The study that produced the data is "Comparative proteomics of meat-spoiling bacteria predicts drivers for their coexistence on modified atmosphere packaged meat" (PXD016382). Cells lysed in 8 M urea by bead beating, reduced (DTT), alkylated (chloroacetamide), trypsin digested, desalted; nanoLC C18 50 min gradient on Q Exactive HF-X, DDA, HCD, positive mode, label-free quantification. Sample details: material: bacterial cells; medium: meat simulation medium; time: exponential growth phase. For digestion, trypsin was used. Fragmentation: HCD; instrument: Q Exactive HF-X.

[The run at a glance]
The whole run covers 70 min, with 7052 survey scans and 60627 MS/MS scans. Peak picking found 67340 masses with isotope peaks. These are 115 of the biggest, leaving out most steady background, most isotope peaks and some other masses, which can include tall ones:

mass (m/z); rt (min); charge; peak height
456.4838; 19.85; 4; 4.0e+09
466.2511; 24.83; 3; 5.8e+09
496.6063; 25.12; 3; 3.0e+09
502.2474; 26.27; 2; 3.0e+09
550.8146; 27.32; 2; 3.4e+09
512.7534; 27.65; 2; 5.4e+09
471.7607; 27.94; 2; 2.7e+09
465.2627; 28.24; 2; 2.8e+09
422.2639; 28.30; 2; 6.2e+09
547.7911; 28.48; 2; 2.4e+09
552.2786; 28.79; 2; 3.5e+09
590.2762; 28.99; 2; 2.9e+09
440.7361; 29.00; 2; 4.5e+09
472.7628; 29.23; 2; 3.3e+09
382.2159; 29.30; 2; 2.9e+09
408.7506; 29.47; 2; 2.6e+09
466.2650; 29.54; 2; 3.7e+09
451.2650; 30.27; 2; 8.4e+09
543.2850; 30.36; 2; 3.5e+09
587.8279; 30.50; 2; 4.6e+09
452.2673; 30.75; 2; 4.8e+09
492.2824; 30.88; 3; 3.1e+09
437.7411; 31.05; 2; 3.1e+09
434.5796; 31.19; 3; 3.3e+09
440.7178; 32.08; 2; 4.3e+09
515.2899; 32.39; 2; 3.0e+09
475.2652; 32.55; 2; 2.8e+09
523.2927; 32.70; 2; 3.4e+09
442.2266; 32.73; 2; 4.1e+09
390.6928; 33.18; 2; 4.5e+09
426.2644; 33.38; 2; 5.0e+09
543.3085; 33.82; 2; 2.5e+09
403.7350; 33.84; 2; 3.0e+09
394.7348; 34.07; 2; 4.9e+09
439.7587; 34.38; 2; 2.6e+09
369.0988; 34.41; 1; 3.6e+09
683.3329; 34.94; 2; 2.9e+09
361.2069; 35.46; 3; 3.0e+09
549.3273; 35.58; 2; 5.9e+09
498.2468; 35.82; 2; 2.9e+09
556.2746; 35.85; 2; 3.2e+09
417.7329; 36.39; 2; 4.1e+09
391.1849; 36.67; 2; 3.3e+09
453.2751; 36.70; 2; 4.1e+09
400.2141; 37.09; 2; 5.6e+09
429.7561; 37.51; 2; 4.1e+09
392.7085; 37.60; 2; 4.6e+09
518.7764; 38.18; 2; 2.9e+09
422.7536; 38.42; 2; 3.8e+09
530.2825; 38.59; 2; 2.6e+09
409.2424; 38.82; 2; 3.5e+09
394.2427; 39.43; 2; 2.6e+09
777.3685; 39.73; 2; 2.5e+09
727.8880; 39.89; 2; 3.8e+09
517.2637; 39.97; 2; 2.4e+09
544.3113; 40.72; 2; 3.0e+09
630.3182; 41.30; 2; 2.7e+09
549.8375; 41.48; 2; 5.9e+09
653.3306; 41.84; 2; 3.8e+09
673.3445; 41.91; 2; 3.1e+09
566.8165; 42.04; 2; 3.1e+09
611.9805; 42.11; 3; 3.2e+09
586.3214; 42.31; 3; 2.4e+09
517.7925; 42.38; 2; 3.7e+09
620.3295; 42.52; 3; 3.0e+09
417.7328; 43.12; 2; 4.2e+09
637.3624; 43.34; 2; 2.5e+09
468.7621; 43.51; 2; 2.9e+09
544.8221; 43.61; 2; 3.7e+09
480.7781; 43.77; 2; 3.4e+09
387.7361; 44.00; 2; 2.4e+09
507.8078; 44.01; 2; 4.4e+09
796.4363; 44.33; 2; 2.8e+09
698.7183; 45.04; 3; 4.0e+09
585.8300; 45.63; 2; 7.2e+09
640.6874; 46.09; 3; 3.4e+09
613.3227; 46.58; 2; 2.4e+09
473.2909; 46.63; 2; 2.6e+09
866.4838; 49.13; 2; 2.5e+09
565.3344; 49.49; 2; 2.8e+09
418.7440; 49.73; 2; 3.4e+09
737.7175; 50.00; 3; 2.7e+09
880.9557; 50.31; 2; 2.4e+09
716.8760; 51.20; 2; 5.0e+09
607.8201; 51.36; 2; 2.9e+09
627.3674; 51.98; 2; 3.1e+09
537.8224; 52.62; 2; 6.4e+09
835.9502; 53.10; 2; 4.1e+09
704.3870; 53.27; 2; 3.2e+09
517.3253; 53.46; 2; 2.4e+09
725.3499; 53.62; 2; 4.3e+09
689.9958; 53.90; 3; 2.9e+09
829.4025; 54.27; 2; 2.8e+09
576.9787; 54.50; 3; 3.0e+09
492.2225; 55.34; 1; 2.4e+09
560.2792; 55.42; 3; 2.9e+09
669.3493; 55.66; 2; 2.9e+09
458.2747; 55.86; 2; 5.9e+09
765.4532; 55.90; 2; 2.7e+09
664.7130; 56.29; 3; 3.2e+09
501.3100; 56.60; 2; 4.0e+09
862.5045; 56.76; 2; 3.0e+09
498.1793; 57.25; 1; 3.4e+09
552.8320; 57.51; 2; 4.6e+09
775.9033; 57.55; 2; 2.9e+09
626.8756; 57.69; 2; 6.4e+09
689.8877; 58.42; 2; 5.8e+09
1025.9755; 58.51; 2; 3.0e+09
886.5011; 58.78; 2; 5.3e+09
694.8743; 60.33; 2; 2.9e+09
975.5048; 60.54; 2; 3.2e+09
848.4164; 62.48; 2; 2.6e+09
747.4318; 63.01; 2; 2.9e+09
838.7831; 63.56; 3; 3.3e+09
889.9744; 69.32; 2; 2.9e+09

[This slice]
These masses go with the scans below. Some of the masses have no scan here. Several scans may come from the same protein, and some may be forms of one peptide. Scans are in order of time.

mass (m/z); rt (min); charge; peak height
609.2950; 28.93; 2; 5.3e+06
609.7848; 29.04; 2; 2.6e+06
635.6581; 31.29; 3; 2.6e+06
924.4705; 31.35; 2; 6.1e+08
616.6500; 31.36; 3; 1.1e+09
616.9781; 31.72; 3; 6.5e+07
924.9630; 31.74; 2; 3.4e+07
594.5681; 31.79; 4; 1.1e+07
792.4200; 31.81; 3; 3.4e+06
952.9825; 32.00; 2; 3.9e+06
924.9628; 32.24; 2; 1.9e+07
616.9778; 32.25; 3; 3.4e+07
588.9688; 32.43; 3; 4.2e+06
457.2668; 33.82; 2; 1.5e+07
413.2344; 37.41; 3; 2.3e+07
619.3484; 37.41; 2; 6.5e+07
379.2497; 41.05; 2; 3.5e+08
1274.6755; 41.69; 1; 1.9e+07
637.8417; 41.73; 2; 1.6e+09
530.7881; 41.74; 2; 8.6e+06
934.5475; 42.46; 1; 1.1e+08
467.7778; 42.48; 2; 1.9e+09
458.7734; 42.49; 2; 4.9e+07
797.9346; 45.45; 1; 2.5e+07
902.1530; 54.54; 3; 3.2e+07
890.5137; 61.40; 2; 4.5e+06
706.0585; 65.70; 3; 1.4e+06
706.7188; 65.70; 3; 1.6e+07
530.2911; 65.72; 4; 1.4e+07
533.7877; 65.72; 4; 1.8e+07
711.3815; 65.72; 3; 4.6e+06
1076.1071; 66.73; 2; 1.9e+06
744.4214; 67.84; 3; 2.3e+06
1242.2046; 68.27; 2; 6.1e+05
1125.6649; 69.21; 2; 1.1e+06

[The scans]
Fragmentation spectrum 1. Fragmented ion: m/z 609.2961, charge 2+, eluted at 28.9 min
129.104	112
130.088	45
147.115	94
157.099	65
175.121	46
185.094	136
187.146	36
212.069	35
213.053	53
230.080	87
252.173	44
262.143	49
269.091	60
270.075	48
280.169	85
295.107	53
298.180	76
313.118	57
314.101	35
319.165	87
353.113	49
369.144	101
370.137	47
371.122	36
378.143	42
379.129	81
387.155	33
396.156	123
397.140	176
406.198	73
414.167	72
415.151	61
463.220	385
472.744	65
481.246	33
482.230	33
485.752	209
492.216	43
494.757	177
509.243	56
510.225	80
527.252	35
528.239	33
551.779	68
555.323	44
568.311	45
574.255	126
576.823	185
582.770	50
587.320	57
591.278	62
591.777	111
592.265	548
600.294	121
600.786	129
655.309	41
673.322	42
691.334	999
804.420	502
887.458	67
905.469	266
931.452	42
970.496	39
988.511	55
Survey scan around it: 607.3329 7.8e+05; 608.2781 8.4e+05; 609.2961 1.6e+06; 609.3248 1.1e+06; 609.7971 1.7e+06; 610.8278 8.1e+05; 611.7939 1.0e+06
Rank 1: DNT(-h2o)TIVEGSGDK, probability 90%
Protein: Chaperonin GroEL (groL, A0AB35G257)
Fragment annotation: 129.104 = y1-H2O | 130.088 = y1-NH3 | 147.115 = y1 | 157.099 = int(T(-h2o)T-CO) | 185.094 = int(T(-h2o)T) | 212.069 = b2-H2O | 213.053 = b2-NH3 | 230.080 = b2 | 262.143 = y2 | 280.169 = int(T(-h2o)TI-H2O) | 295.107 = b3-H2O | 298.180 = int(T(-h2o)TI) | 313.118 = b3 | 319.165 = y3 | 396.156 = b4-H2O | 397.140 = b4-NH3 | 406.198 = y4 | 414.167 = b4 | 463.220 = y5 | 485.752 = y10-H2O 2+ | 494.757 = y10 2+ | 509.243 = b5-H2O | 510.225 = b5-NH3 | 527.252 = b5 | 551.779 = y11 2+ | 574.255 = y6-H2O | 592.265 = y6 | 600.294 = parent-H2O 2+ | 600.786 = parent-NH3 2+ | 673.322 = y7-H2O | 691.334 = y7 | 804.420 = y8 | 887.458 = y9-H2O | 905.469 = y9 | 970.496 = y10-H2O | 988.511 = y10

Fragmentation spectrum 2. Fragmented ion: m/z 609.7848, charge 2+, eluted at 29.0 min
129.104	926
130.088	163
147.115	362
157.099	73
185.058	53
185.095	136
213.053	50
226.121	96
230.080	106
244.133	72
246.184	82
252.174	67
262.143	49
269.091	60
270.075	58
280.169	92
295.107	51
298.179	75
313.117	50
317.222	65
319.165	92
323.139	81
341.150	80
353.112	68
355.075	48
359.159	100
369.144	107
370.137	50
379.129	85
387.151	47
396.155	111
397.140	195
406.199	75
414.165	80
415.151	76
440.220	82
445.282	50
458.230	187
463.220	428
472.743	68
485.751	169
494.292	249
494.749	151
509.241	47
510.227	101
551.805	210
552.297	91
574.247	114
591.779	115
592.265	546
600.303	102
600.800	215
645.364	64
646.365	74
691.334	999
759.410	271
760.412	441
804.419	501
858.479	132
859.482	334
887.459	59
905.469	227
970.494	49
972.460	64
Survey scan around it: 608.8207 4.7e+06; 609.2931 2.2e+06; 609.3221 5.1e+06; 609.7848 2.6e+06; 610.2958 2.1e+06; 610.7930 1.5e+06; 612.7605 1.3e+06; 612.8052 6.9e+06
Relative to scan 1, the neutral mass is about 0.98 Da heavier. The peaks in common include that scan's y2, y3, y4, y5, y6, y7, y8 and y9. Shifted by that mass: scan 1's b4 to 415.151.
Rank 1: DN(-nh3)TTIVEGSGDK, probability 60%
Protein: Chaperonin GroEL (groL, A0AB35G257), if the peptide is right
Fragment annotation: 129.104 = y1-H2O | 130.088 = y1-NH3 | 147.115 = y1 | 185.058 = a2 | 213.053 = b2 | 244.133 = y2-H2O | 262.143 = y2 | 319.165 = y3 | 397.140 = b4-H2O | 406.199 = y4 | 415.151 = b4 | 463.220 = y5 | 510.227 = b5-H2O | 592.265 = y6 | 691.334 = y7 | 804.419 = y8 | 887.459 = y9-H2O | 905.469 = y9

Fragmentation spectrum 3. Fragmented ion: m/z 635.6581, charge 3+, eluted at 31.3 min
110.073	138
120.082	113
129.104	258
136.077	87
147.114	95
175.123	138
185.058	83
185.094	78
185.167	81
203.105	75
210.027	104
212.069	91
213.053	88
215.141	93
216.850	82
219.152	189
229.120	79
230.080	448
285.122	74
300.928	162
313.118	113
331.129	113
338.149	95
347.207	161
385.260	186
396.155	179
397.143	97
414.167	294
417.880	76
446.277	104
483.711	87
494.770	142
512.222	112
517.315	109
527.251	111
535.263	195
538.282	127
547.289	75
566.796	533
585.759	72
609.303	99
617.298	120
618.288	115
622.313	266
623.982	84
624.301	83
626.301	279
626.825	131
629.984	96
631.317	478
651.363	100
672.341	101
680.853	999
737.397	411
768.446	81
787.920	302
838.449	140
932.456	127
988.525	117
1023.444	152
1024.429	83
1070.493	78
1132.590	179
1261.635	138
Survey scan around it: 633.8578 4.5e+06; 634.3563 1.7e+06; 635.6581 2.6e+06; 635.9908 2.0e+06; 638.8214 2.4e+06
Rank 1: DNTTIVEGSGDK(cam)NAVATR, probability 55%; or DNTTIVEGSGD(cam)KNAVATR, probability 20%
These differ only in where the modification sits.
Protein: Chaperonin GroEL (groL, A0AB35G257), if the peptide is right
Fragment annotation (top candidate): 175.123 = y1 | 185.094 = int(TT-H2O) | 203.105 = int(TT) | 212.069 = b2-H2O | 213.053 = b2-NH3 | 215.141 = int(TI) | 229.120 = int(VE) | 230.080 = b2 | 313.118 = b3-H2O | 331.129 = b3 | 347.207 = y3 | 414.167 = b4-H2O | 446.277 = y4 | 494.770 = y9 2+ | 517.315 = y5 | 527.251 = b5-H2O | 538.282 = y10 2+ | 566.796 = y11 2+ | 622.313 = y12-H2O 2+ | 629.984 = parent-NH3 3+ | 631.317 = y12 2+ | 672.341 = y13-NH3 2+ | 680.853 = y13 2+ | 737.397 = y14 2+ | 787.920 = y15 2+ | 838.449 = y16 2+ | 988.525 = y9 | 1132.590 = y11 | 1261.635 = y12

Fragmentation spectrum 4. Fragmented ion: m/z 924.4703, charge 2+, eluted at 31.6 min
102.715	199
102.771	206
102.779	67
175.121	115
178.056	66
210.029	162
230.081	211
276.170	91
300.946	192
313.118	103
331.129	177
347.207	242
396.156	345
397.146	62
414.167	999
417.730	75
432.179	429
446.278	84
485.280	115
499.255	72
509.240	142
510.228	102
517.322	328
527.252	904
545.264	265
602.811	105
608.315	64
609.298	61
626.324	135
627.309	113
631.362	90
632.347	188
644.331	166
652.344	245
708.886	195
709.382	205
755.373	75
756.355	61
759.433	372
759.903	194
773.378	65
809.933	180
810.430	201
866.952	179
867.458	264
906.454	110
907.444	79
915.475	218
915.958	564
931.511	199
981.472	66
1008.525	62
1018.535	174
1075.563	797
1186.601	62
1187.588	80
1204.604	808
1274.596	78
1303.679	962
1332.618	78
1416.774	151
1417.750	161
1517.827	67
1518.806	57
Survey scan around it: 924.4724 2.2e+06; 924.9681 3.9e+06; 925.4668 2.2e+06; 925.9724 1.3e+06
Relative to scan 1, this peptide measures about 630.35 Da heavier. Shared peaks include scan 1's b2. Shifted by that mass, divided by the ion's charge: that scan's y10 2+ to 809.933 (y16 2+ here), y11 2+ to 866.952 (y17 2+ here).
Rank 1: DNTTIVEGSGDKNAVATR, probability 99%
Protein: Chaperonin GroEL (groL, A0AB35G257)
Fragment annotation: 175.121 = y1 | 230.081 = b2 | 276.170 = y2 | 313.118 = b3-H2O | 331.129 = b3 | 347.207 = y3 | 414.167 = b4-H2O | 432.179 = b4 | 446.278 = y4 | 517.322 = y5 | 527.252 = b5-H2O | 545.264 = b5 | 602.811 = y12 2+ | 609.298 = b12 2+ | 626.324 = b6-H2O | 627.309 = b6-NH3 | 631.362 = y6 | 644.331 = b6 | 652.344 = y13 2+ | 708.886 = y14 2+ | 709.382 = y14 2+ 13C | 755.373 = b7-H2O | 756.355 = b7-NH3 | 773.378 = b7 | 809.933 = y16 2+ | 810.430 = y16 2+ 13C | 866.952 = y17 2+ | 867.458 = y17 2+ 13C | 915.475 = parent-H2O 2+ | 915.958 = parent-NH3 2+ | 931.511 = y9 | 1018.535 = y10 | 1075.563 = y11 | 1186.601 = y12-H2O | 1187.588 = y12-NH3 | 1204.604 = y12 | 1303.679 = y13 | 1416.774 = y14 | 1517.827 = y15

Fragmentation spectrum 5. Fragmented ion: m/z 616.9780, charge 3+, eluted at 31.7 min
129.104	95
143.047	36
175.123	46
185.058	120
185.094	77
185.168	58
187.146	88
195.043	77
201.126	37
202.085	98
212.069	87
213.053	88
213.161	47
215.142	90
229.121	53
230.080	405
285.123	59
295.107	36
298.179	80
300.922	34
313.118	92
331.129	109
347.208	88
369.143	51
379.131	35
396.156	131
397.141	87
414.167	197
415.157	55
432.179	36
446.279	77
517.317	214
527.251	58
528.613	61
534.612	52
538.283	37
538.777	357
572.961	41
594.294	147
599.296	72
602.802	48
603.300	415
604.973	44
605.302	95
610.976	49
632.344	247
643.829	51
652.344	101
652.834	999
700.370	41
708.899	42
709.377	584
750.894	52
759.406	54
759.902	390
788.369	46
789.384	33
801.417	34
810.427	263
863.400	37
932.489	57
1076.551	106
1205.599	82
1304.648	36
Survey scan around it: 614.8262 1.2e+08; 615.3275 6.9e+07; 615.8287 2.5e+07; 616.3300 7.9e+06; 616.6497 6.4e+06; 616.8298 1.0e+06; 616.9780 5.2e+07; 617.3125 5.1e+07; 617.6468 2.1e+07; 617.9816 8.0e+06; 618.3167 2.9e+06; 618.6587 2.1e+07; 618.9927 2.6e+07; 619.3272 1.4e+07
Relative to scan 4, the neutral mass is about 0.99 Da heavier. The peaks in common include scan 4's b2, b3, b4, y1, y3, y4 and y5. Moved by the same mass, divided by the ion's charge: that scan's y6 to 632.344, y9 to 932.489, y11 to 1076.551, y12 to 1205.599, y12 2+ to 603.300.
Rank 1: DNTTIVEGSGDKN(deam)AVATR, probability 99%
Protein: Chaperonin GroEL (groL, A0AB35G257)
Fragment annotation: 175.123 = y1 | 185.168 = int(IV-CO) | 187.146 = int(TI-CO) | 201.126 = int(VE-CO) | 202.085 = a2 | 212.069 = b2-H2O | 213.053 = b2-NH3 | 213.161 = int(IV) | 215.142 = int(TI) | 229.121 = int(VE) | 230.080 = b2 | 313.118 = b3-H2O | 331.129 = b3 | 347.208 = y3 | 414.167 = b4-H2O | 432.179 = b4 | 446.279 = y4 | 517.317 = y5 | 527.251 = b5-H2O | 538.777 = y11 2+ | 594.294 = y12-H2O 2+ | 603.300 = y12 2+ | 610.976 = parent-H2O 3+ | 632.344 = y6 | 643.829 = y13-H2O 2+ | 652.834 = y13 2+ | 700.370 = y14-H2O 2+ | 709.377 = y14 2+ | 750.894 = y15-H2O 2+ | 759.902 = y15 2+ | 801.417 = y16-H2O 2+ | 810.427 = y16 2+ | 932.489 = y9 | 1076.551 = y11 | 1205.599 = y12

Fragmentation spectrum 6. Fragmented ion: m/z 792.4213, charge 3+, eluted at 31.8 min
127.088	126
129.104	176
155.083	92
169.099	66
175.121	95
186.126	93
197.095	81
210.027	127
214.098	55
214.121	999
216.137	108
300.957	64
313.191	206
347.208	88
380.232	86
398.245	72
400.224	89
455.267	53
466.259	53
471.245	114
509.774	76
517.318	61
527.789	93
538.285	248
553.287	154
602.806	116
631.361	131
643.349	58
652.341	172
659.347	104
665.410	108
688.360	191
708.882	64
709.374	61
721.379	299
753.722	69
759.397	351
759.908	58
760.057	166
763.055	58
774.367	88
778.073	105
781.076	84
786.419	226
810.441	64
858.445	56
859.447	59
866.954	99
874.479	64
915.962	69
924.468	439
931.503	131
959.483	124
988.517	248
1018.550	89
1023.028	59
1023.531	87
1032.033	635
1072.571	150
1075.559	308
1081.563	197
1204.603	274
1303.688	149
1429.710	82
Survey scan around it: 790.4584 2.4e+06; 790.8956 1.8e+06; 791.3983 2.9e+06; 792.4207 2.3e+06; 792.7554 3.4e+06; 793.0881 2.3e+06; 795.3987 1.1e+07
Compared with scan 4, this peptide measures about 527.32 Da heavier. The peaks in common include that scan's y10, y11, y12, y12 2+, y13, y13 2+, y14 2+ and y17 2+. Shifted by that mass: scan 4's b3 to 858.445 (b8 here), b4 to 959.483 (b9 here), b5 to 1072.571 (b10 here).
Rank 1: VNVSKDNTTIVEGSGDKNAVATR, probability 99%
Protein: Chaperonin GroEL (groL, A0AB35G257)
Fragment annotation: 175.121 = y1 | 186.126 = a2 | 197.095 = b2-NH3 | 214.121 = b2 | 216.137 = int(SK) | 313.191 = b3 | 347.208 = y3 | 380.232 = y7 2+ | 400.224 = b4 | 466.259 = y9 2+ | 471.245 = b9-H2O 2+ | 509.774 = y10 2+ | 517.318 = y5 | 527.789 = b10-H2O 2+ | 538.285 = y11 2+ | 602.806 = y12 2+ | 631.361 = y6 | 643.349 = b6 | 652.341 = y13 2+ | 688.360 = y20 3+ | 708.882 = y14 2+ | 721.379 = y21 3+ | 759.397 = y22 3+ | 786.419 = parent-H2O 3+ | 858.445 = b8 | 859.447 = b8 13C | 866.954 = y17 2+ | 874.479 = y8 | 915.962 = y18-NH3 2+ | 924.468 = y18 2+ | 931.503 = y9 | 959.483 = b9 | 988.517 = y19 2+ | 1018.550 = y10 | 1023.028 = y20-H2O 2+ | 1023.531 = y20-NH3 2+ | 1032.033 = y20 2+ | 1072.571 = b10 | 1075.559 = y11 | 1081.563 = y21 2+ | 1204.603 = y12 | 1303.688 = y13

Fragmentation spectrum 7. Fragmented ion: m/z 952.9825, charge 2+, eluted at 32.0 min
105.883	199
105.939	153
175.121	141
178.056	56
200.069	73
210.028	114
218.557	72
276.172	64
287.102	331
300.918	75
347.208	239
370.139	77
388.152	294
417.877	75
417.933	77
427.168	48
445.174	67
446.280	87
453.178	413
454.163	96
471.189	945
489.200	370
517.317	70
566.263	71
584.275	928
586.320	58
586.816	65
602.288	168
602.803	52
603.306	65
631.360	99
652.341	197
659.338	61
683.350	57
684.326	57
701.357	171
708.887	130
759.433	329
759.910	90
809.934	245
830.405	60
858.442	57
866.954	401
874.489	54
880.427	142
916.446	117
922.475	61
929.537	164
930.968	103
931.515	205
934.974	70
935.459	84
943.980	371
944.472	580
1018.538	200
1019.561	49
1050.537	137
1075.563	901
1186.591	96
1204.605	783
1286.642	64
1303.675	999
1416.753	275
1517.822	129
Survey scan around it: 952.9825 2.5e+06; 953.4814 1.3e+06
Against scan 4, the neutral mass is about 57.02 Da heavier. Shared peaks include that scan's y12 2+, y13, y13 2+, y14, y14 2+, y15, y16 2+ and y17 2+. Shifted by that mass: scan 4's b2 to 287.102, b3 to 388.152, b4 to 489.200, b5 to 602.288, b6 to 701.357.
Rank 1: (cam)-DNTTIVEGSGDKNAVATR, probability 85%; or D(cam)NTTIVEGSGDKNAVATR, probability 5%
These differ only in where the modification sits.
Protein: Chaperonin GroEL (groL, A0AB35G257)
Fragment annotation (top candidate): 175.121 = y1 | 276.172 = y2 | 287.102 = b2 | 347.208 = y3 | 370.139 = b3-H2O | 388.152 = b3 | 446.280 = y4 | 471.189 = b4-H2O | 489.200 = b4 | 517.317 = y5 | 584.275 = b5-H2O | 602.288 = b5 | 602.803 = y12 2+ | 603.306 = y12 2+ 13C | 631.360 = y6 | 652.341 = y13 2+ | 683.350 = b6-H2O | 684.326 = b6-NH3 | 701.357 = b6 | 708.887 = y14 2+ | 809.934 = y16 2+ | 830.405 = b7 | 858.442 = y17-NH3 2+ | 866.954 = y17 2+ | 874.489 = y8 | 931.515 = y9 | 943.980 = parent-H2O 2+ | 944.472 = parent-NH3 2+ | 1018.538 = y10 | 1075.563 = y11 | 1186.591 = y12-H2O | 1204.605 = y12 | 1286.642 = y13-NH3 | 1303.675 = y13 | 1416.753 = y14 | 1517.822 = y15

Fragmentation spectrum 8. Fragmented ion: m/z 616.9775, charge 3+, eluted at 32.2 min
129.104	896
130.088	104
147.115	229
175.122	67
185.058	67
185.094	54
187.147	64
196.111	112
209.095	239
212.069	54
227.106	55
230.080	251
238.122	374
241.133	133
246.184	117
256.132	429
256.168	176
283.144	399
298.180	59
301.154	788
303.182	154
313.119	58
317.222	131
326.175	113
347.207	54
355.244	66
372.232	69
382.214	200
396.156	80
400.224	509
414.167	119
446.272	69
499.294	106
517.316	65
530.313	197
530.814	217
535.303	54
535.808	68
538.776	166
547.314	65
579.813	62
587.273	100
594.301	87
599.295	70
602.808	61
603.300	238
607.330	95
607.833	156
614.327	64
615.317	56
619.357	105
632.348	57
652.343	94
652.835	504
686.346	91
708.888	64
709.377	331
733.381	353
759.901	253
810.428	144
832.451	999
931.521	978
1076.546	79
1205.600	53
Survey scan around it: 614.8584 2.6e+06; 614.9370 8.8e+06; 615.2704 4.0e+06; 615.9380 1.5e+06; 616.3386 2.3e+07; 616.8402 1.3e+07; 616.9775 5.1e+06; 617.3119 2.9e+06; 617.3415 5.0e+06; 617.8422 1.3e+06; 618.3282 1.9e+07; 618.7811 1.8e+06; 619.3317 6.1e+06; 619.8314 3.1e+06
The same precursor as scan 5 and at about the same time. The peaks in common include that scan's y11, y11 2+, y12, y12 2+, y13 2+, y14 2+, y15 2+ and y16 2+.
Rank 1: DNTTIVEGSGDKN(deam)AVATR, probability 98%
Protein: Chaperonin GroEL (groL, A0AB35G257)
Fragment annotation: 175.122 = y1 | 212.069 = b2-H2O | 230.080 = b2 | 301.154 = int(GDK) | 313.119 = b3-H2O | 347.207 = y3 | 414.167 = b4-H2O | 517.316 = y5 | 538.776 = y11 2+ | 594.301 = y12-H2O 2+ | 603.300 = y12 2+ | 614.327 = y6-H2O | 615.317 = y6-NH3 | 632.348 = y6 | 652.835 = y13 2+ | 709.377 = y14 2+ | 759.901 = y15 2+ | 810.428 = y16 2+ | 1076.546 = y11 | 1205.600 = y12

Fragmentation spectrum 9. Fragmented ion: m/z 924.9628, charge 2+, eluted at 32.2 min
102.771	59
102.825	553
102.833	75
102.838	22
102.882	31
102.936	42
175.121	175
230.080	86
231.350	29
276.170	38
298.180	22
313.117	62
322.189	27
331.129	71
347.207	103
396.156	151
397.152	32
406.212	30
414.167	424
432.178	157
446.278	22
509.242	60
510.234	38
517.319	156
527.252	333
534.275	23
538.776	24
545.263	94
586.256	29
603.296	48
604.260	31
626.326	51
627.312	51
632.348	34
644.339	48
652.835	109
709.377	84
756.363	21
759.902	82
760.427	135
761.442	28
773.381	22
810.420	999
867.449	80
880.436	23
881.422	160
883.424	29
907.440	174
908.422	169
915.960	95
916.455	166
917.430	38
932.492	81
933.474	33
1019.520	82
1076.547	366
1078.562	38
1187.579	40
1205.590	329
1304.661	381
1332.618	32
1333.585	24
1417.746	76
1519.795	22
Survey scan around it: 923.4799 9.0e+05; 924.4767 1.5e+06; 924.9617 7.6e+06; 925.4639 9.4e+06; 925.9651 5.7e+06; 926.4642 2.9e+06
Same neutral mass as scan 8, in a different charge state and at about the same time. The peaks in common include scan 8's y11, y11 2+, y12, y12 2+, y13 2+, y14 2+, y15 2+ and y16 2+.
Rank 1: DNTTIVEGSGDKN(deam)AVATR, probability 99%
Protein: Chaperonin GroEL (groL, A0AB35G257)
Fragment annotation: 175.121 = y1 | 230.080 = b2 | 276.170 = y2 | 313.117 = b3-H2O | 331.129 = b3 | 347.207 = y3 | 414.167 = b4-H2O | 432.178 = b4 | 446.278 = y4 | 517.319 = y5 | 527.252 = b5-H2O | 538.776 = y11 2+ | 545.263 = b5 | 603.296 = y12 2+ | 626.326 = b6-H2O | 627.312 = b6-NH3 | 632.348 = y6 | 644.339 = b6 | 652.835 = y13 2+ | 709.377 = y14 2+ | 759.902 = y15 2+ | 773.381 = b7 | 810.420 = y16 2+ | 867.449 = y17 2+ | 915.960 = parent-H2O 2+ | 916.455 = parent-NH3 2+ | 917.430 = b9 | 932.492 = y9 | 1019.520 = y10 | 1076.547 = y11 | 1187.579 = y12-H2O | 1205.590 = y12 | 1304.661 = y13 | 1332.618 = b13 | 1417.746 = y14

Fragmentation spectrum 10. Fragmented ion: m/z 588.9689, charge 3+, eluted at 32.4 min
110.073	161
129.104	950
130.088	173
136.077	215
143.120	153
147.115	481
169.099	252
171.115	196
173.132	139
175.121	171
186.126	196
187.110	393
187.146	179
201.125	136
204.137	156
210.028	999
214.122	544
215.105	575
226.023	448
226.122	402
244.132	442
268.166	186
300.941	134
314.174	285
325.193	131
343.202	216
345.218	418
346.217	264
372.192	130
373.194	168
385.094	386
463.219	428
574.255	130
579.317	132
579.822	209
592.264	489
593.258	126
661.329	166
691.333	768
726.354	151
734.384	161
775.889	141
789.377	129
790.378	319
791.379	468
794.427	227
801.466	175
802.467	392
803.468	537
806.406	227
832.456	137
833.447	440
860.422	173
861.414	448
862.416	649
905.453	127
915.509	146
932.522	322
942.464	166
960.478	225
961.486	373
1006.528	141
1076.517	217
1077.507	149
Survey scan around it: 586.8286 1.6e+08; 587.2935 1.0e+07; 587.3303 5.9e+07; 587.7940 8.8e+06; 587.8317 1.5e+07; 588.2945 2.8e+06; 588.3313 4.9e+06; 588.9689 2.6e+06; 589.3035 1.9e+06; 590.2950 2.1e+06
Rank 1: VNVSKDN(deam)TTIVEGSGDK with an M+1 precursor, probability 75%; or VN(deam)VSKDNTTIVEGSGDK with an M+1 precursor, probability 15%
Protein: Chaperonin GroEL (groL, A0AB35G257)
Fragment annotation (top candidate): 129.104 = y1-H2O | 130.088 = y1-NH3 | 147.115 = y1 | 186.126 = a2 | 214.122 = b2 | 244.132 = y2-H2O | 463.219 = y5 | 574.255 = y6-H2O | 592.264 = y6 | 691.333 = y7 | 726.354 = y14 2+ | 775.889 = y15 2+ | 942.464 = b9-H2O | 960.478 = b9 | 961.486 = b9 13C

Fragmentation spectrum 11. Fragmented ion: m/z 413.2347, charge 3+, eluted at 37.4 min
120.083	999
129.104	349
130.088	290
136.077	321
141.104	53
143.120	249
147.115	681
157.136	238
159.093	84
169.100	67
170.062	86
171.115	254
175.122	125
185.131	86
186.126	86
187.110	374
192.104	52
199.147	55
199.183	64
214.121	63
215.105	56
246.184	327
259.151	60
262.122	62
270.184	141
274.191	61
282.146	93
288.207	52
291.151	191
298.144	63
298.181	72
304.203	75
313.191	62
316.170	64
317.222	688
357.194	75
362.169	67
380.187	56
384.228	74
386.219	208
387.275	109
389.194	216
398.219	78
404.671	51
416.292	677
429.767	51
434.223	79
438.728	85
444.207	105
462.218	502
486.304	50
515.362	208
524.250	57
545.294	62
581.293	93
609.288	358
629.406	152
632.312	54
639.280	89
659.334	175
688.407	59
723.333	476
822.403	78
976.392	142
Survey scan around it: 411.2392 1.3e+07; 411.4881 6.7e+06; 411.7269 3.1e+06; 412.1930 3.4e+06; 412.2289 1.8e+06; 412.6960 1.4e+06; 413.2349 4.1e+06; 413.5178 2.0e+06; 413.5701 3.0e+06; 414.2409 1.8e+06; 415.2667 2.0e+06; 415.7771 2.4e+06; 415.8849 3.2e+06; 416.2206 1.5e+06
Rank 1: M(ox)RGTFNVVAVK, probability 99%
Protein: Chaperonin GroEL (groL, A0AB35G257)
Fragment annotation: 120.083 = immonium F | 129.104 = y1-H2O | 130.088 = y1-NH3 | 143.120 = int(VA-CO) | 147.115 = y1 | 171.115 = int(VA) | 186.126 = int(NV-CO) | 199.147 = int(VV) | 214.121 = int(NV) | 246.184 = y2 | 262.122 = int(FN) | 270.184 = int(VVA) | 313.191 = int(NVV) | 317.222 = y3 | 362.169 = b6 2+ | 384.228 = int(NVVA) | 398.219 = b4-CH4SO | 416.292 = y4 | 434.223 = a4 | 444.207 = b4-H2O | 462.218 = b4 | 515.362 = y5 | 581.293 = a5 | 609.288 = b5 | 629.406 = y6 | 659.334 = b6-CH4SO | 723.333 = b6 | 822.403 = b7

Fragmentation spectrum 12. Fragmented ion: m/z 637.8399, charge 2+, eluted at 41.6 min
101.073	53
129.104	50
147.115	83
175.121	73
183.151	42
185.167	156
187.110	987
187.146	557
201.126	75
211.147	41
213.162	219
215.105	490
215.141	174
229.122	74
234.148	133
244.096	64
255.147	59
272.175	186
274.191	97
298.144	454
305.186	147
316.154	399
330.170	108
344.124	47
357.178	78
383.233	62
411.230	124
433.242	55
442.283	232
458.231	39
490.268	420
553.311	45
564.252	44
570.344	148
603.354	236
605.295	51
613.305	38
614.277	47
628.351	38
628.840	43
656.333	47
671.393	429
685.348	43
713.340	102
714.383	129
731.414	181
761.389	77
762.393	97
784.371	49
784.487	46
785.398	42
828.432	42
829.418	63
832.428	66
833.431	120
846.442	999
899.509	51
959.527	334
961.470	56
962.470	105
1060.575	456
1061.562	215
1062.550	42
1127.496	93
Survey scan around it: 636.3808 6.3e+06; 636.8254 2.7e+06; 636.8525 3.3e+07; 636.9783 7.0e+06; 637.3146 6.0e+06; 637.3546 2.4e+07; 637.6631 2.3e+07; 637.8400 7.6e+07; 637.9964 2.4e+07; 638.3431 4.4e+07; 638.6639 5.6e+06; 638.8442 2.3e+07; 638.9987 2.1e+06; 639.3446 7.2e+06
Rank 1: DVTIDQLGQASK, probability 99%
Protein: Chaperonin GroEL (groL, A0AB35G257)
Fragment annotation: 101.073 = immonium Q | 129.104 = y1-H2O | 147.115 = y1 | 187.110 = a2 | 187.146 = int(TI-CO) | 201.126 = int(VT) | 215.105 = b2 | 215.141 = int(TI) | 229.122 = int(ID) | 234.148 = y2 | 244.096 = int(DQ) | 298.144 = b3-H2O | 305.186 = y3 | 316.154 = b3 | 330.170 = int(TID) | 411.230 = b4-H2O | 433.242 = y4 | 458.231 = int(TIDQ) | 490.268 = y5 | 603.354 = y6 | 628.840 = parent-H2O 2+ | 714.383 = y7-NH3 | 731.414 = y7 | 828.432 = y8-H2O | 829.418 = y8-NH3 | 846.442 = y8 | 959.527 = y9 | 1060.575 = y10
Likely co-fragmented peptide: NFHTGGVAGGNDITQGLPR (3+), giving 175.121 = y1 | 272.175 = y2 | 442.283 = y4 | 570.344 = y5 | 614.277 = b6 | 671.393 = y6 | 899.509 = y8 | 1127.496 = b12

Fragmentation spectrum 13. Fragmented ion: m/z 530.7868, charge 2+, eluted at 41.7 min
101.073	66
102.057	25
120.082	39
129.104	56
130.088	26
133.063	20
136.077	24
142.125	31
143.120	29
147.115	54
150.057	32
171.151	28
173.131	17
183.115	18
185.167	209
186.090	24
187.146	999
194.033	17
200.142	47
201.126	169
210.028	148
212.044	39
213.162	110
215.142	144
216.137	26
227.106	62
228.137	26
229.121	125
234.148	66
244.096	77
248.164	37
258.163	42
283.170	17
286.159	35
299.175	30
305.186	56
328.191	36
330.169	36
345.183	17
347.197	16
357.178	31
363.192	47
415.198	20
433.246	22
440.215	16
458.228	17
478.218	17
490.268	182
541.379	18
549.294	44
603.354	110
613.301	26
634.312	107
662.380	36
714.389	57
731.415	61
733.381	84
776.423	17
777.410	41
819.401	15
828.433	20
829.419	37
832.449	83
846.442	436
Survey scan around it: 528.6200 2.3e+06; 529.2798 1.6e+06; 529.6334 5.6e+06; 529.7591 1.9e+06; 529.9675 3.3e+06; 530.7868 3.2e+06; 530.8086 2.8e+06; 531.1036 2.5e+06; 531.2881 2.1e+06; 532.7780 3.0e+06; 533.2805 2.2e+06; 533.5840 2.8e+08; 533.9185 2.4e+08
Relative to scan 12, the neutral mass is about 214.11 Da lighter. The two peak together, so the shorter may have broken off the longer in the ion source. Recurring here: that scan's y1, y2, y3, y4, y5, y6, y7 and y8.
Rank 1: TIDQLGQASK, probability 90%
Protein: Chaperonin GroEL (groL, A0AB35G257)
Fragment annotation: 101.073 = immonium Q | 129.104 = y1-H2O | 130.088 = y1-NH3 | 147.115 = y1 | 186.090 = int(GQ) | 187.146 = a2 | 201.126 = int(ID-CO) | 215.142 = b2 | 216.137 = y2-H2O | 229.121 = int(ID) | 234.148 = y2 | 244.096 = int(DQ) | 299.175 = int(QLG) | 305.186 = y3 | 330.169 = b3 | 357.178 = int(IDQ) | 433.246 = y4 | 440.215 = b4-H2O | 458.228 = b4 | 490.268 = y5 | 603.354 = y6 | 714.389 = y7-NH3 | 731.415 = y7 | 828.433 = y8-H2O | 829.419 = y8-NH3 | 846.442 = y8

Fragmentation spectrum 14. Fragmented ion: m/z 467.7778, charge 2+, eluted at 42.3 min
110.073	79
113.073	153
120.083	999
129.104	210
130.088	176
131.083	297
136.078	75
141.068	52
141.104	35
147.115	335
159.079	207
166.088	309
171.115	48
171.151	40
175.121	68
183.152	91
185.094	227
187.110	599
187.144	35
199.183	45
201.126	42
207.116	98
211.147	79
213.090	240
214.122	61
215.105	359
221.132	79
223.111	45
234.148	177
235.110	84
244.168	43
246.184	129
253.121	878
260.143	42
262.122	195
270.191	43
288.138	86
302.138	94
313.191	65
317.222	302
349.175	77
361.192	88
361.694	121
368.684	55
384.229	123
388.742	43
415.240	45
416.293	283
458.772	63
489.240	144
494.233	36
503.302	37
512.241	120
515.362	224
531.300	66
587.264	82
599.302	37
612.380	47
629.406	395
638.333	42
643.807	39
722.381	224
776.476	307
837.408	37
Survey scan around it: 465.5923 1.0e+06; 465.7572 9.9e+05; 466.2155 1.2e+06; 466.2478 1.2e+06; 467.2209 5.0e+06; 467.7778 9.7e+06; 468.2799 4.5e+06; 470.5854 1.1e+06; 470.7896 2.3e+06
Relative to scan 11, the neutral mass is about 303.14 Da lighter. Recurring here: scan 11's y1, y2, y3, y4, y5 and y6. Moved by the same mass: that scan's b4 to 159.079 (b2 here).
Rank 1: GTFNVVAVK, probability 99%
Protein: Chaperonin GroEL (groL, A0AB35G257)
Fragment annotation: 120.083 = immonium F | 129.104 = y1-H2O | 130.088 = y1-NH3 | 131.083 = a2 | 141.068 = b2-H2O | 147.115 = y1 | 159.079 = b2 | 246.184 = y2 | 288.138 = b3-H2O | 313.191 = int(NVV) | 317.222 = y3 | 361.192 = int(FNV) | 384.229 = int(NVVA) | 388.742 = y7 2+ | 416.293 = y4 | 458.772 = parent-H2O 2+ | 515.362 = y5 | 612.380 = y6-NH3 | 629.406 = y6 | 776.476 = y7

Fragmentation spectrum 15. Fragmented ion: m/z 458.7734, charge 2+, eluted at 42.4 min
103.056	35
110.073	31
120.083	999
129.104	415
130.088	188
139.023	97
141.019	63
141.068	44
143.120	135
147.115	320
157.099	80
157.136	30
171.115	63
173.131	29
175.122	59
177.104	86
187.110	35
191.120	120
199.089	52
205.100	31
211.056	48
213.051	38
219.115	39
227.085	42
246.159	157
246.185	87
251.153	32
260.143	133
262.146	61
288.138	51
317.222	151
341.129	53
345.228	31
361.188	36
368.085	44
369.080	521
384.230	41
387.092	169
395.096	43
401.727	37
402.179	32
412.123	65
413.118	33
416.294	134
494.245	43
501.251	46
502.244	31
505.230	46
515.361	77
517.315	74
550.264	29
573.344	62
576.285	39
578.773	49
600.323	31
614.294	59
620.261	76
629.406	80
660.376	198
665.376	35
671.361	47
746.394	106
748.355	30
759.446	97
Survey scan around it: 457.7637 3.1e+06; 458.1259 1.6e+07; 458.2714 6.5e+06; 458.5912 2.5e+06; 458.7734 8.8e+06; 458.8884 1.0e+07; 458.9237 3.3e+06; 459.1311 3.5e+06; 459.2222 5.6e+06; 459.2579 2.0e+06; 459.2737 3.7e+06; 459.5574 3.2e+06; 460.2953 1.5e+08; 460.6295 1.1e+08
Compared with scan 14, this peptide measures about 18.01 Da lighter. Shared peaks include that scan's y1, y2, y3, y4, y5 and y6. Shifted by that mass: that scan's b2 to 141.068.
Rank 1: GT(-h2o)FNVVAVK, probability 90%
Protein: Chaperonin GroEL (groL, A0AB35G257)
Fragment annotation: 120.083 = immonium F | 129.104 = y1-H2O | 130.088 = y1-NH3 | 141.068 = b2 | 143.120 = int(VA-CO) | 147.115 = y1 | 171.115 = int(VA) | 246.185 = y2 | 260.143 = a3 | 288.138 = b3 | 317.222 = y3 | 384.230 = int(NVVA) | 402.179 = b4 | 416.294 = y4 | 501.251 = b5 | 515.361 = y5 | 600.323 = b6 | 629.406 = y6 | 671.361 = b7 | 759.446 = y7-NH3

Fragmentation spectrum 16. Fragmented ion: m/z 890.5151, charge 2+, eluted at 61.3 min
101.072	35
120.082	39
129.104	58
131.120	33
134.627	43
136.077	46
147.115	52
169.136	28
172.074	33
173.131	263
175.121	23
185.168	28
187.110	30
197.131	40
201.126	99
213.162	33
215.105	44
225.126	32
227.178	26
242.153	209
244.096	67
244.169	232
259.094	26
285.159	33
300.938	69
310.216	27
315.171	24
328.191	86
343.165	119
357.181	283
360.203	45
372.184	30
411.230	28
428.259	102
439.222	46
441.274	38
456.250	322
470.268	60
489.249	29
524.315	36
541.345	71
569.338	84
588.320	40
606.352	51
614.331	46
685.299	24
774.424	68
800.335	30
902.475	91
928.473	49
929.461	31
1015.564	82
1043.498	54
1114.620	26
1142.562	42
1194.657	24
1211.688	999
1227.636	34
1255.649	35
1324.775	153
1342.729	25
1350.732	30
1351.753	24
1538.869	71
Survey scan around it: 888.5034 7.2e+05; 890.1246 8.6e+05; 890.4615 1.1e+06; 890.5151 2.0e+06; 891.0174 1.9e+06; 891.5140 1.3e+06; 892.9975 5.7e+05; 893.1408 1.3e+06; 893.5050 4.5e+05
Rank 1: IQDVLPVLQSVVEQGR, probability 99%
Protein: Chaperonin GroEL (groL, A0AB35G257)
Fragment annotation: 101.072 = immonium Q | 169.136 = int(PV-CO) | 175.121 = y1 | 185.168 = int(VL-CO) | 187.110 = int(SV) | 197.131 = int(PV) | 213.162 = int(VL) | 215.105 = int(DV) | 225.126 = b2-NH3 | 242.153 = b2 | 244.096 = int(QD) | 310.216 = int(VLP) | 315.171 = int(QSV) | 328.191 = int(DVL) | 343.165 = int(QDV) | 357.181 = b3 | 360.203 = y3 | 439.222 = b4-NH3 | 456.250 = b4 | 489.249 = y4 | 569.338 = b5 | 588.320 = y5 | 606.352 = y11 2+ | 774.424 = y7 | 902.475 = y8 | 1015.564 = y9 | 1194.657 = y11-NH3 | 1211.688 = y11 | 1324.775 = y12 | 1538.869 = y14

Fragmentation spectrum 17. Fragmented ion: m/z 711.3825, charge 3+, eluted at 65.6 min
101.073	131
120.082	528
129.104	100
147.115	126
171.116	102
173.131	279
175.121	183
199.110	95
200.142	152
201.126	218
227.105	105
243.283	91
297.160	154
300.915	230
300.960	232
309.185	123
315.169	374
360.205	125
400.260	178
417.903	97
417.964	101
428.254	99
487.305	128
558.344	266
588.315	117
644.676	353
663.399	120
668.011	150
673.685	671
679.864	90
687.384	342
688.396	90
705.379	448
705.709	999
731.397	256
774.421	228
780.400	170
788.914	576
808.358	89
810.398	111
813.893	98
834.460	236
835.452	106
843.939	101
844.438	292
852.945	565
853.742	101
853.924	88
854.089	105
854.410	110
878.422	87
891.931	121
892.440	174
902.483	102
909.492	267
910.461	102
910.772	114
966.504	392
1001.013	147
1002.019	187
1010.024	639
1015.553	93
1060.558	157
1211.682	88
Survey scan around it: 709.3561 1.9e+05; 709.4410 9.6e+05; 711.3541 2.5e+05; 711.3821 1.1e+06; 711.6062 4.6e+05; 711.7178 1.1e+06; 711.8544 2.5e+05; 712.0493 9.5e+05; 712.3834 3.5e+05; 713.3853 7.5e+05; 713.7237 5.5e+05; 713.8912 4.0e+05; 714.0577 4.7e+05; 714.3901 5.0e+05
Against scan 16, the neutral mass is about 352.11 Da heavier. Recurring here: scan 16's y1, y3, y5, y7, y8, y9 and y11. Moved by the same mass: scan 16's b4 to 808.358 (b7 here).
Rank 1: ISNIQDVLPVLQSVVEQGR with a calcium ion in place of two protons (+37.947 Da) (unlocalised), probability 90%
Protein: Chaperonin GroEL (groL, A0AB35G257)
Fragment annotation: 101.073 = immonium Q | 173.131 = a2 | 175.121 = y1 | 201.126 = b2 | 297.160 = b3-H2O | 315.169 = b3 | 360.205 = y3 | 400.260 = a4 | 428.254 = b4 | 588.315 = y5 | 644.676 = y17 3+ | 673.685 = y18 3+ | 687.384 = y6 | 705.379 = parent-H2O 3+ | 705.709 = parent-NH3 3+ | 774.421 = y7 | 780.400 = y14-NH3 2+ | 788.914 = y14 2+ | 808.358 = b7 | 843.939 = y15-H2O 2+ | 844.438 = y15-NH3 2+ | 852.945 = y15 2+ | 902.483 = y8 | 909.492 = y16 2+ | 966.504 = y17 2+ | 1001.013 = y18-H2O 2+ | 1010.024 = y18 2+ | 1015.553 = y9 | 1211.682 = y11

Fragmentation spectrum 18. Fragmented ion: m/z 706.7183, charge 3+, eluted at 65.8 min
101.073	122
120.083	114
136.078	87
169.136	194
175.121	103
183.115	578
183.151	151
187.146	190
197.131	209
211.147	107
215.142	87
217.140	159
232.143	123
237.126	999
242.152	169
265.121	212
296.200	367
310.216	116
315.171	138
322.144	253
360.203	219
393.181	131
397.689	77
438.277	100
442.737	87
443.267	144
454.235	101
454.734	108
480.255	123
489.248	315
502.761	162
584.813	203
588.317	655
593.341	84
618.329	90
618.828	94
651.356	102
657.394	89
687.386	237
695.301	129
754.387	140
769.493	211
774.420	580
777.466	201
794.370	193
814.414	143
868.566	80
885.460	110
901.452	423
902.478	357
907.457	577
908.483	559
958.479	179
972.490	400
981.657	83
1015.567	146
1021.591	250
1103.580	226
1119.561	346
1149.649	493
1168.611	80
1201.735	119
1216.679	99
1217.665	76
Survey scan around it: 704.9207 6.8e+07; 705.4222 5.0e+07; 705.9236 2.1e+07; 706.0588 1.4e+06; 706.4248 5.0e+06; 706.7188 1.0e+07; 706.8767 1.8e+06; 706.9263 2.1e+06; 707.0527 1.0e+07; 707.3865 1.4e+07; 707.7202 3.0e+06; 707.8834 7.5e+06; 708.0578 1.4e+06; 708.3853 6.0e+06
Against scan 17, this peptide measures about 13.99 Da lighter. Shared peaks include scan 17's b3, y1, y3, y5, y6, y7, y8 and y9. Shifted by that mass: that scan's b7 to 794.370.
Rank 1: ISNIQDVLPVLQSVVEQGR with an aluminium ion in place of three protons (+23.958 Da) (unlocalised), probability 90%
Protein: Chaperonin GroEL (groL, A0AB35G257)
Fragment annotation: 101.073 = immonium Q | 175.121 = y1 | 183.115 = b2-H2O | 232.143 = y2 | 310.216 = int(VLP) | 315.171 = b3 | 360.203 = y3 | 438.277 = int(PVLQ) | 442.737 = y8-H2O 2+ | 489.248 = y4 | 588.317 = y5 | 687.386 = y6 | 695.301 = b6 | 774.420 = y7 | 794.370 = b7 | 885.460 = y8-NH3 | 902.478 = y8 | 907.457 = b8 | 1015.567 = y9 | 1103.580 = b10

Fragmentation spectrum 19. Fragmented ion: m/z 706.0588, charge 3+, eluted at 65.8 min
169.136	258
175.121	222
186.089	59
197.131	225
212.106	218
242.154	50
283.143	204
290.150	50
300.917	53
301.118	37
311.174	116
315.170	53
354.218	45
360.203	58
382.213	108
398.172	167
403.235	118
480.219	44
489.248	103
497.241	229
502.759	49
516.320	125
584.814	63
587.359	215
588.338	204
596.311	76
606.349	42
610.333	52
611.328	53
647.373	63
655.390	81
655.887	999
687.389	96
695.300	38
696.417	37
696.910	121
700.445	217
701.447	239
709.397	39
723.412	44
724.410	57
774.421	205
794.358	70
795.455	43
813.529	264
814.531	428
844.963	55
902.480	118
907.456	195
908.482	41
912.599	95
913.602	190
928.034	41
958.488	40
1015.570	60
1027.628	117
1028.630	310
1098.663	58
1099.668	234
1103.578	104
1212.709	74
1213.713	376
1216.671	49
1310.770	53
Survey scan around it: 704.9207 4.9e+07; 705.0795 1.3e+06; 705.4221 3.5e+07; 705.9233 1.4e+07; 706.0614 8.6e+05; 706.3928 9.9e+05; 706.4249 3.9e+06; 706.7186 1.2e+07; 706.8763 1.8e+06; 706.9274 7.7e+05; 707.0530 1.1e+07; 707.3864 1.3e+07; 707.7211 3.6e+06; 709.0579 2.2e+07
Rank 1: ISNIQDVLPVLQSVVEQGR with a sodium ion in place of a proton (+21.982 Da) (unlocalised), probability 40%
Protein: Chaperonin GroEL (groL, A0AB35G257), if the peptide is right
Fragment annotation: 175.121 = y1 | 315.170 = b3 | 360.203 = y3 | 489.248 = y4 | 606.349 = y11 2+ | 687.389 = y6 | 774.421 = y7 | 844.963 = y15 2+ | 902.480 = y8 | 1015.570 = y9

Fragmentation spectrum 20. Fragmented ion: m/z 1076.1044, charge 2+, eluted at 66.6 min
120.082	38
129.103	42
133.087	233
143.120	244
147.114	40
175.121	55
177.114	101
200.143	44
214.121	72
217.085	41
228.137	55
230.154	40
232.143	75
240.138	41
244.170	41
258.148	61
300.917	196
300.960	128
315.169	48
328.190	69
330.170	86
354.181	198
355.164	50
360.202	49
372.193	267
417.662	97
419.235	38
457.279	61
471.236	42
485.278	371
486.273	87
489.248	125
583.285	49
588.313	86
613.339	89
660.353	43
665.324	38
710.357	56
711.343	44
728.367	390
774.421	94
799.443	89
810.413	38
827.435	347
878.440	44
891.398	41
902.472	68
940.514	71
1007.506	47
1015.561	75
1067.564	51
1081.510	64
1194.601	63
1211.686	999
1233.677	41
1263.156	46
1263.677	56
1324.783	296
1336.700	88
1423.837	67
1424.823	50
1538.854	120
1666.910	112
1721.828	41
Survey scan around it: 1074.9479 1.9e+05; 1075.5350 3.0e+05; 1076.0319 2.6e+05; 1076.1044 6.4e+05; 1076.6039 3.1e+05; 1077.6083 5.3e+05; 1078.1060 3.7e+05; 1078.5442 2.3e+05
Against scan 17, this peptide measures about 19.07 Da heavier. Recurring here: that scan's y1, y3, y5, y7, y8, y9 and y11. Shifted by that mass: that scan's b7 to 827.435.
Rank 1: (cam)-ISNIQDVLPVLQSVVEQGR, probability 70%
Protein: Chaperonin GroEL (groL, A0AB35G257), if the peptide is right
Fragment annotation: 143.120 = a1 | 175.121 = y1 | 200.143 = int(NI-CO) | 228.137 = int(NI) | 230.154 = a2 | 232.143 = y2 | 240.138 = b2-H2O | 258.148 = b2 | 315.169 = int(SNI) | 328.190 = int(DVL) | 354.181 = b3-H2O | 355.164 = b3-NH3 | 360.202 = y3 | 372.193 = b3 | 457.279 = a4 | 471.236 = y4-H2O | 485.278 = b4 | 489.248 = y4 | 588.313 = y5 | 613.339 = b5 | 710.357 = b6-H2O | 711.343 = b6-NH3 | 728.367 = b6 | 774.421 = y7 | 799.443 = a7 | 810.413 = b7-NH3 | 827.435 = b7 | 902.472 = y8 | 940.514 = b8 | 1015.561 = y9 | 1211.686 = y11 | 1324.783 = y12 | 1423.837 = y13 | 1538.854 = y14 | 1666.910 = y15

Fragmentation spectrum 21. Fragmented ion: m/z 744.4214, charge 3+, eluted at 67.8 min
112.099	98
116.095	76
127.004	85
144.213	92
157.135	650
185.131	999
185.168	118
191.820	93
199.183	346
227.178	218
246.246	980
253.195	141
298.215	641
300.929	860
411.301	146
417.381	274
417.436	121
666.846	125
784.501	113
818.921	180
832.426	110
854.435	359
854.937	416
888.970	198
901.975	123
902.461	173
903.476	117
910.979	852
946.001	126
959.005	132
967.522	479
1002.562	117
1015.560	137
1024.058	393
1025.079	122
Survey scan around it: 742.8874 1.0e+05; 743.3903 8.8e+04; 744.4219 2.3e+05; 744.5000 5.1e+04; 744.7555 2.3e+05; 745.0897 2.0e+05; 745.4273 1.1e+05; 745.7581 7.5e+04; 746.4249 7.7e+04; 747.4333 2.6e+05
Rank 1: ALLIIADDITGEALPTLVLNK with a calcium ion in place of two protons (+37.947 Da) (unlocalised), probability 40%
Protein: Chaperonin GroEL (groL, A0AB35G257), if the peptide is right
Fragment annotation: 157.135 = a2 | 185.131 = b2 | 199.183 = int(LL-CO) | 227.178 = int(LL) | 298.215 = b3 | 411.301 = b4 | 784.501 = y7 | 818.921 = y15 2+ | 854.435 = y16 2+ | 854.937 = y16 2+ 13C | 901.975 = y17-H2O 2+ | 902.461 = y17-NH3 2+ | 910.979 = y17 2+ | 959.005 = y18-NH3 2+ | 967.522 = y18 2+ | 1015.560 = y19-NH3 2+ | 1024.058 = y19 2+

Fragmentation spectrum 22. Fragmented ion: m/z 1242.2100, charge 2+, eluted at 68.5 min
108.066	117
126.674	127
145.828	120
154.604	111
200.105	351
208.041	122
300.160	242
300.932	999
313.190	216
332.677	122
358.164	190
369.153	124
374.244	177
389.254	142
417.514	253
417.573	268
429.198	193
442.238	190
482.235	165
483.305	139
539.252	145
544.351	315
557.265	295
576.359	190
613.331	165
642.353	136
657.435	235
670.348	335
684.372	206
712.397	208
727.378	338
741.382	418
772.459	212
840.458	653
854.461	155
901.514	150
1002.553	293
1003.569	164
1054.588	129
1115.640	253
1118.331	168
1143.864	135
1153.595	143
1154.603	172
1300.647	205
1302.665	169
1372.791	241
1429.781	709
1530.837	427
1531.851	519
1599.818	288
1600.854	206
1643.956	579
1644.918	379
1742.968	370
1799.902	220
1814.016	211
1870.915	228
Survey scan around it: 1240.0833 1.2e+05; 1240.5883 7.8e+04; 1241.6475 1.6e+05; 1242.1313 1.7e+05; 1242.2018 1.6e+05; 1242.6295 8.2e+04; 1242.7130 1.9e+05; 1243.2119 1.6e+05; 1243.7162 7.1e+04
Rank 1: AQLEDIAVLTGGTVITEDLGLNLK, probability 90%
Protein: Chaperonin GroEL (groL, A0AB35G257)
Fragment annotation: 200.105 = b2 | 300.160 = int(DIA) | 313.190 = b3 | 358.164 = int(LED) | 374.244 = y3 | 442.238 = b4 | 539.252 = b5-H2O | 544.351 = y5 | 557.265 = b5 | 642.353 = a6 | 657.435 = y6 | 670.348 = b6 | 741.382 = b7 | 772.459 = y7 | 840.458 = b8 | 901.514 = y8 | 1002.553 = y9 | 1054.588 = b10 | 1115.640 = y10 | 1372.791 = y13 | 1429.781 = y14 | 1530.837 = y15 | 1531.851 = y15 13C | 1643.956 = y16 | 1742.968 = y17 | 1814.016 = y18

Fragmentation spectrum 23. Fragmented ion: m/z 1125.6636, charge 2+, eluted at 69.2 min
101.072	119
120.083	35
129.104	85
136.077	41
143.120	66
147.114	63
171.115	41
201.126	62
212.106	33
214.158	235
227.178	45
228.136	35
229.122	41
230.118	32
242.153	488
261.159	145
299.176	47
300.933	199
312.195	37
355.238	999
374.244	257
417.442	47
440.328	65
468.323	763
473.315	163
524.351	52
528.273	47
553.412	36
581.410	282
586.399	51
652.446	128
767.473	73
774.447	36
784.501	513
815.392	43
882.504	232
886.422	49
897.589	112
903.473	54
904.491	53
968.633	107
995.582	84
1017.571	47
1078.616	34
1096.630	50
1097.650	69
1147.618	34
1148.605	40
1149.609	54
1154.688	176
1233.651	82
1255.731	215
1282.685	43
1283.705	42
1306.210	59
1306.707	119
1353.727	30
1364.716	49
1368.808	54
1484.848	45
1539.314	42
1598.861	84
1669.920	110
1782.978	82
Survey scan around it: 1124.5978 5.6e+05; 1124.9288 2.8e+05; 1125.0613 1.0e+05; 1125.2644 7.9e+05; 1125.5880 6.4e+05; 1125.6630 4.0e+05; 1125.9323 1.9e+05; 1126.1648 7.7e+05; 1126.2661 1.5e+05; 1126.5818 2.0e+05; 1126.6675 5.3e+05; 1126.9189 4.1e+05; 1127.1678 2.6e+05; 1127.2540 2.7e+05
Rank 1: (cam)-ALLIIADDITGEALPTLVLNK, probability 75%
Protein: Chaperonin GroEL (groL, A0AB35G257), if the peptide is right
Fragment annotation: 101.072 = a1 | 129.104 = y1-H2O | 147.114 = y1 | 201.126 = int(DI-CO) | 214.158 = a2 | 227.178 = int(LL) | 228.136 = int(LN) | 229.122 = int(DI) | 242.153 = b2 | 261.159 = y2 | 312.195 = int(LPT) | 355.238 = b3 | 374.244 = y3 | 440.328 = a4 | 468.323 = b4 | 473.315 = y4 | 524.351 = int(PTLVL) | 553.412 = a5 | 581.410 = b5 | 586.399 = y5 | 652.446 = b6 | 767.473 = b7 | 784.501 = y7 | 882.504 = b8 | 897.589 = y8 | 968.633 = y9 | 995.582 = b9 | 1078.616 = b10-H2O | 1096.630 = b10 | 1154.688 = y11 | 1255.731 = y12 | 1282.685 = b12 | 1353.727 = b13 | 1368.808 = y13 | 1598.861 = y15 | 1669.920 = y16 | 1782.978 = y17

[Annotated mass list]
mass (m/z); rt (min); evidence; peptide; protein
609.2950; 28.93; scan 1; DNT(-h2o)TIVEGSGDK; groL
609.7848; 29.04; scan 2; DN(-nh3)TTIVEGSGDK (uncertain); groL, if the peptide is right
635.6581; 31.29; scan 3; DNTTIVEGSGDK(cam)NAVATR (uncertain); groL, if the peptide is right
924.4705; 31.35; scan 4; DNTTIVEGSGDKNAVATR; groL
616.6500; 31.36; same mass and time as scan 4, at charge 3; DNTTIVEGSGDKNAVATR; groL
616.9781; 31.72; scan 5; DNTTIVEGSGDKN(deam)AVATR; groL
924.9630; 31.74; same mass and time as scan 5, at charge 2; DNTTIVEGSGDKN(deam)AVATR; groL
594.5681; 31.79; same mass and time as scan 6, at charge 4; VNVSKDNTTIVEGSGDKNAVATR; groL
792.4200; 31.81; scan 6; VNVSKDNTTIVEGSGDKNAVATR; groL
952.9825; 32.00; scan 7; (cam)-DNTTIVEGSGDKNAVATR (site uncertain); groL
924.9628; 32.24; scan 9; DNTTIVEGSGDKN(deam)AVATR; groL
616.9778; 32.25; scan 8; DNTTIVEGSGDKN(deam)AVATR; groL
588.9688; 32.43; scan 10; VNVSKDN(deam)TTIVEGSGDK with an M+1 precursor (uncertain); groL
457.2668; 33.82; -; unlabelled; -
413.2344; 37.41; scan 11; M(ox)RGTFNVVAVK; groL
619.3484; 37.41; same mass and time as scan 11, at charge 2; M(ox)RGTFNVVAVK; groL
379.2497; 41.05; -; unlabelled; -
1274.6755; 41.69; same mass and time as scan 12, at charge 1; DVTIDQLGQASK; groL
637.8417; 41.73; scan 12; DVTIDQLGQASK; groL
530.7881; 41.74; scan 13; TIDQLGQASK; groL
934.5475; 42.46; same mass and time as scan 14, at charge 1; GTFNVVAVK; groL
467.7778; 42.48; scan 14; GTFNVVAVK; groL
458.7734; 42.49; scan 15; GT(-h2o)FNVVAVK; groL
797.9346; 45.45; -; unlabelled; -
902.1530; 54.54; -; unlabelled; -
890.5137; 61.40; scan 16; IQDVLPVLQSVVEQGR; groL
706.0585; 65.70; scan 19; ISNIQDVLPVLQSVVEQGR and a sodium ion in place of a proton (+21.982 Da), position not fixed by the fragments (only a guess); groL, if the peptide is right
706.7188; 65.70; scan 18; ISNIQDVLPVLQSVVEQGR with an aluminium ion in place of three protons (+23.958 Da) (unlocalised); groL
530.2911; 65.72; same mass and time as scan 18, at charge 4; ISNIQDVLPVLQSVVEQGR and an aluminium ion in place of three protons (+23.958 Da), position not fixed by the fragments; groL
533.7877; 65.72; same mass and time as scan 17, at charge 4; ISNIQDVLPVLQSVVEQGR + a calcium ion in place of two protons (+37.947 Da) (site open); groL
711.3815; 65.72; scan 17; ISNIQDVLPVLQSVVEQGR plus a calcium ion in place of two protons (+37.947 Da), site not determined; groL
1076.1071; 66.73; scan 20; (cam)-ISNIQDVLPVLQSVVEQGR (uncertain); groL, if the peptide is right
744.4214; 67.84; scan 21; ALLIIADDITGEALPTLVLNK with a calcium ion in place of two protons (+37.947 Da); the site is not settled (only a guess); groL, if the peptide is right
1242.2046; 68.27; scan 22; AQLEDIAVLTGGTVITEDLGLNLK; groL
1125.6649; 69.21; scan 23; (cam)-ALLIIADDITGEALPTLVLNK (uncertain); groL, if the peptide is right

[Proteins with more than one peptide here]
- Scans 1, 4, 5, 6, 7, 8, 9, 10, 11, 12, 13, 14, 15, 16, 17, 18 and 22: 11 peptides of Chaperonin GroEL (groL, A0AB35G257). These scans cover residues 225-243, 265-275 and 285-343 of its 539 residues. Scans 2, 3, 19, 20, 21 and 23 may belong here too.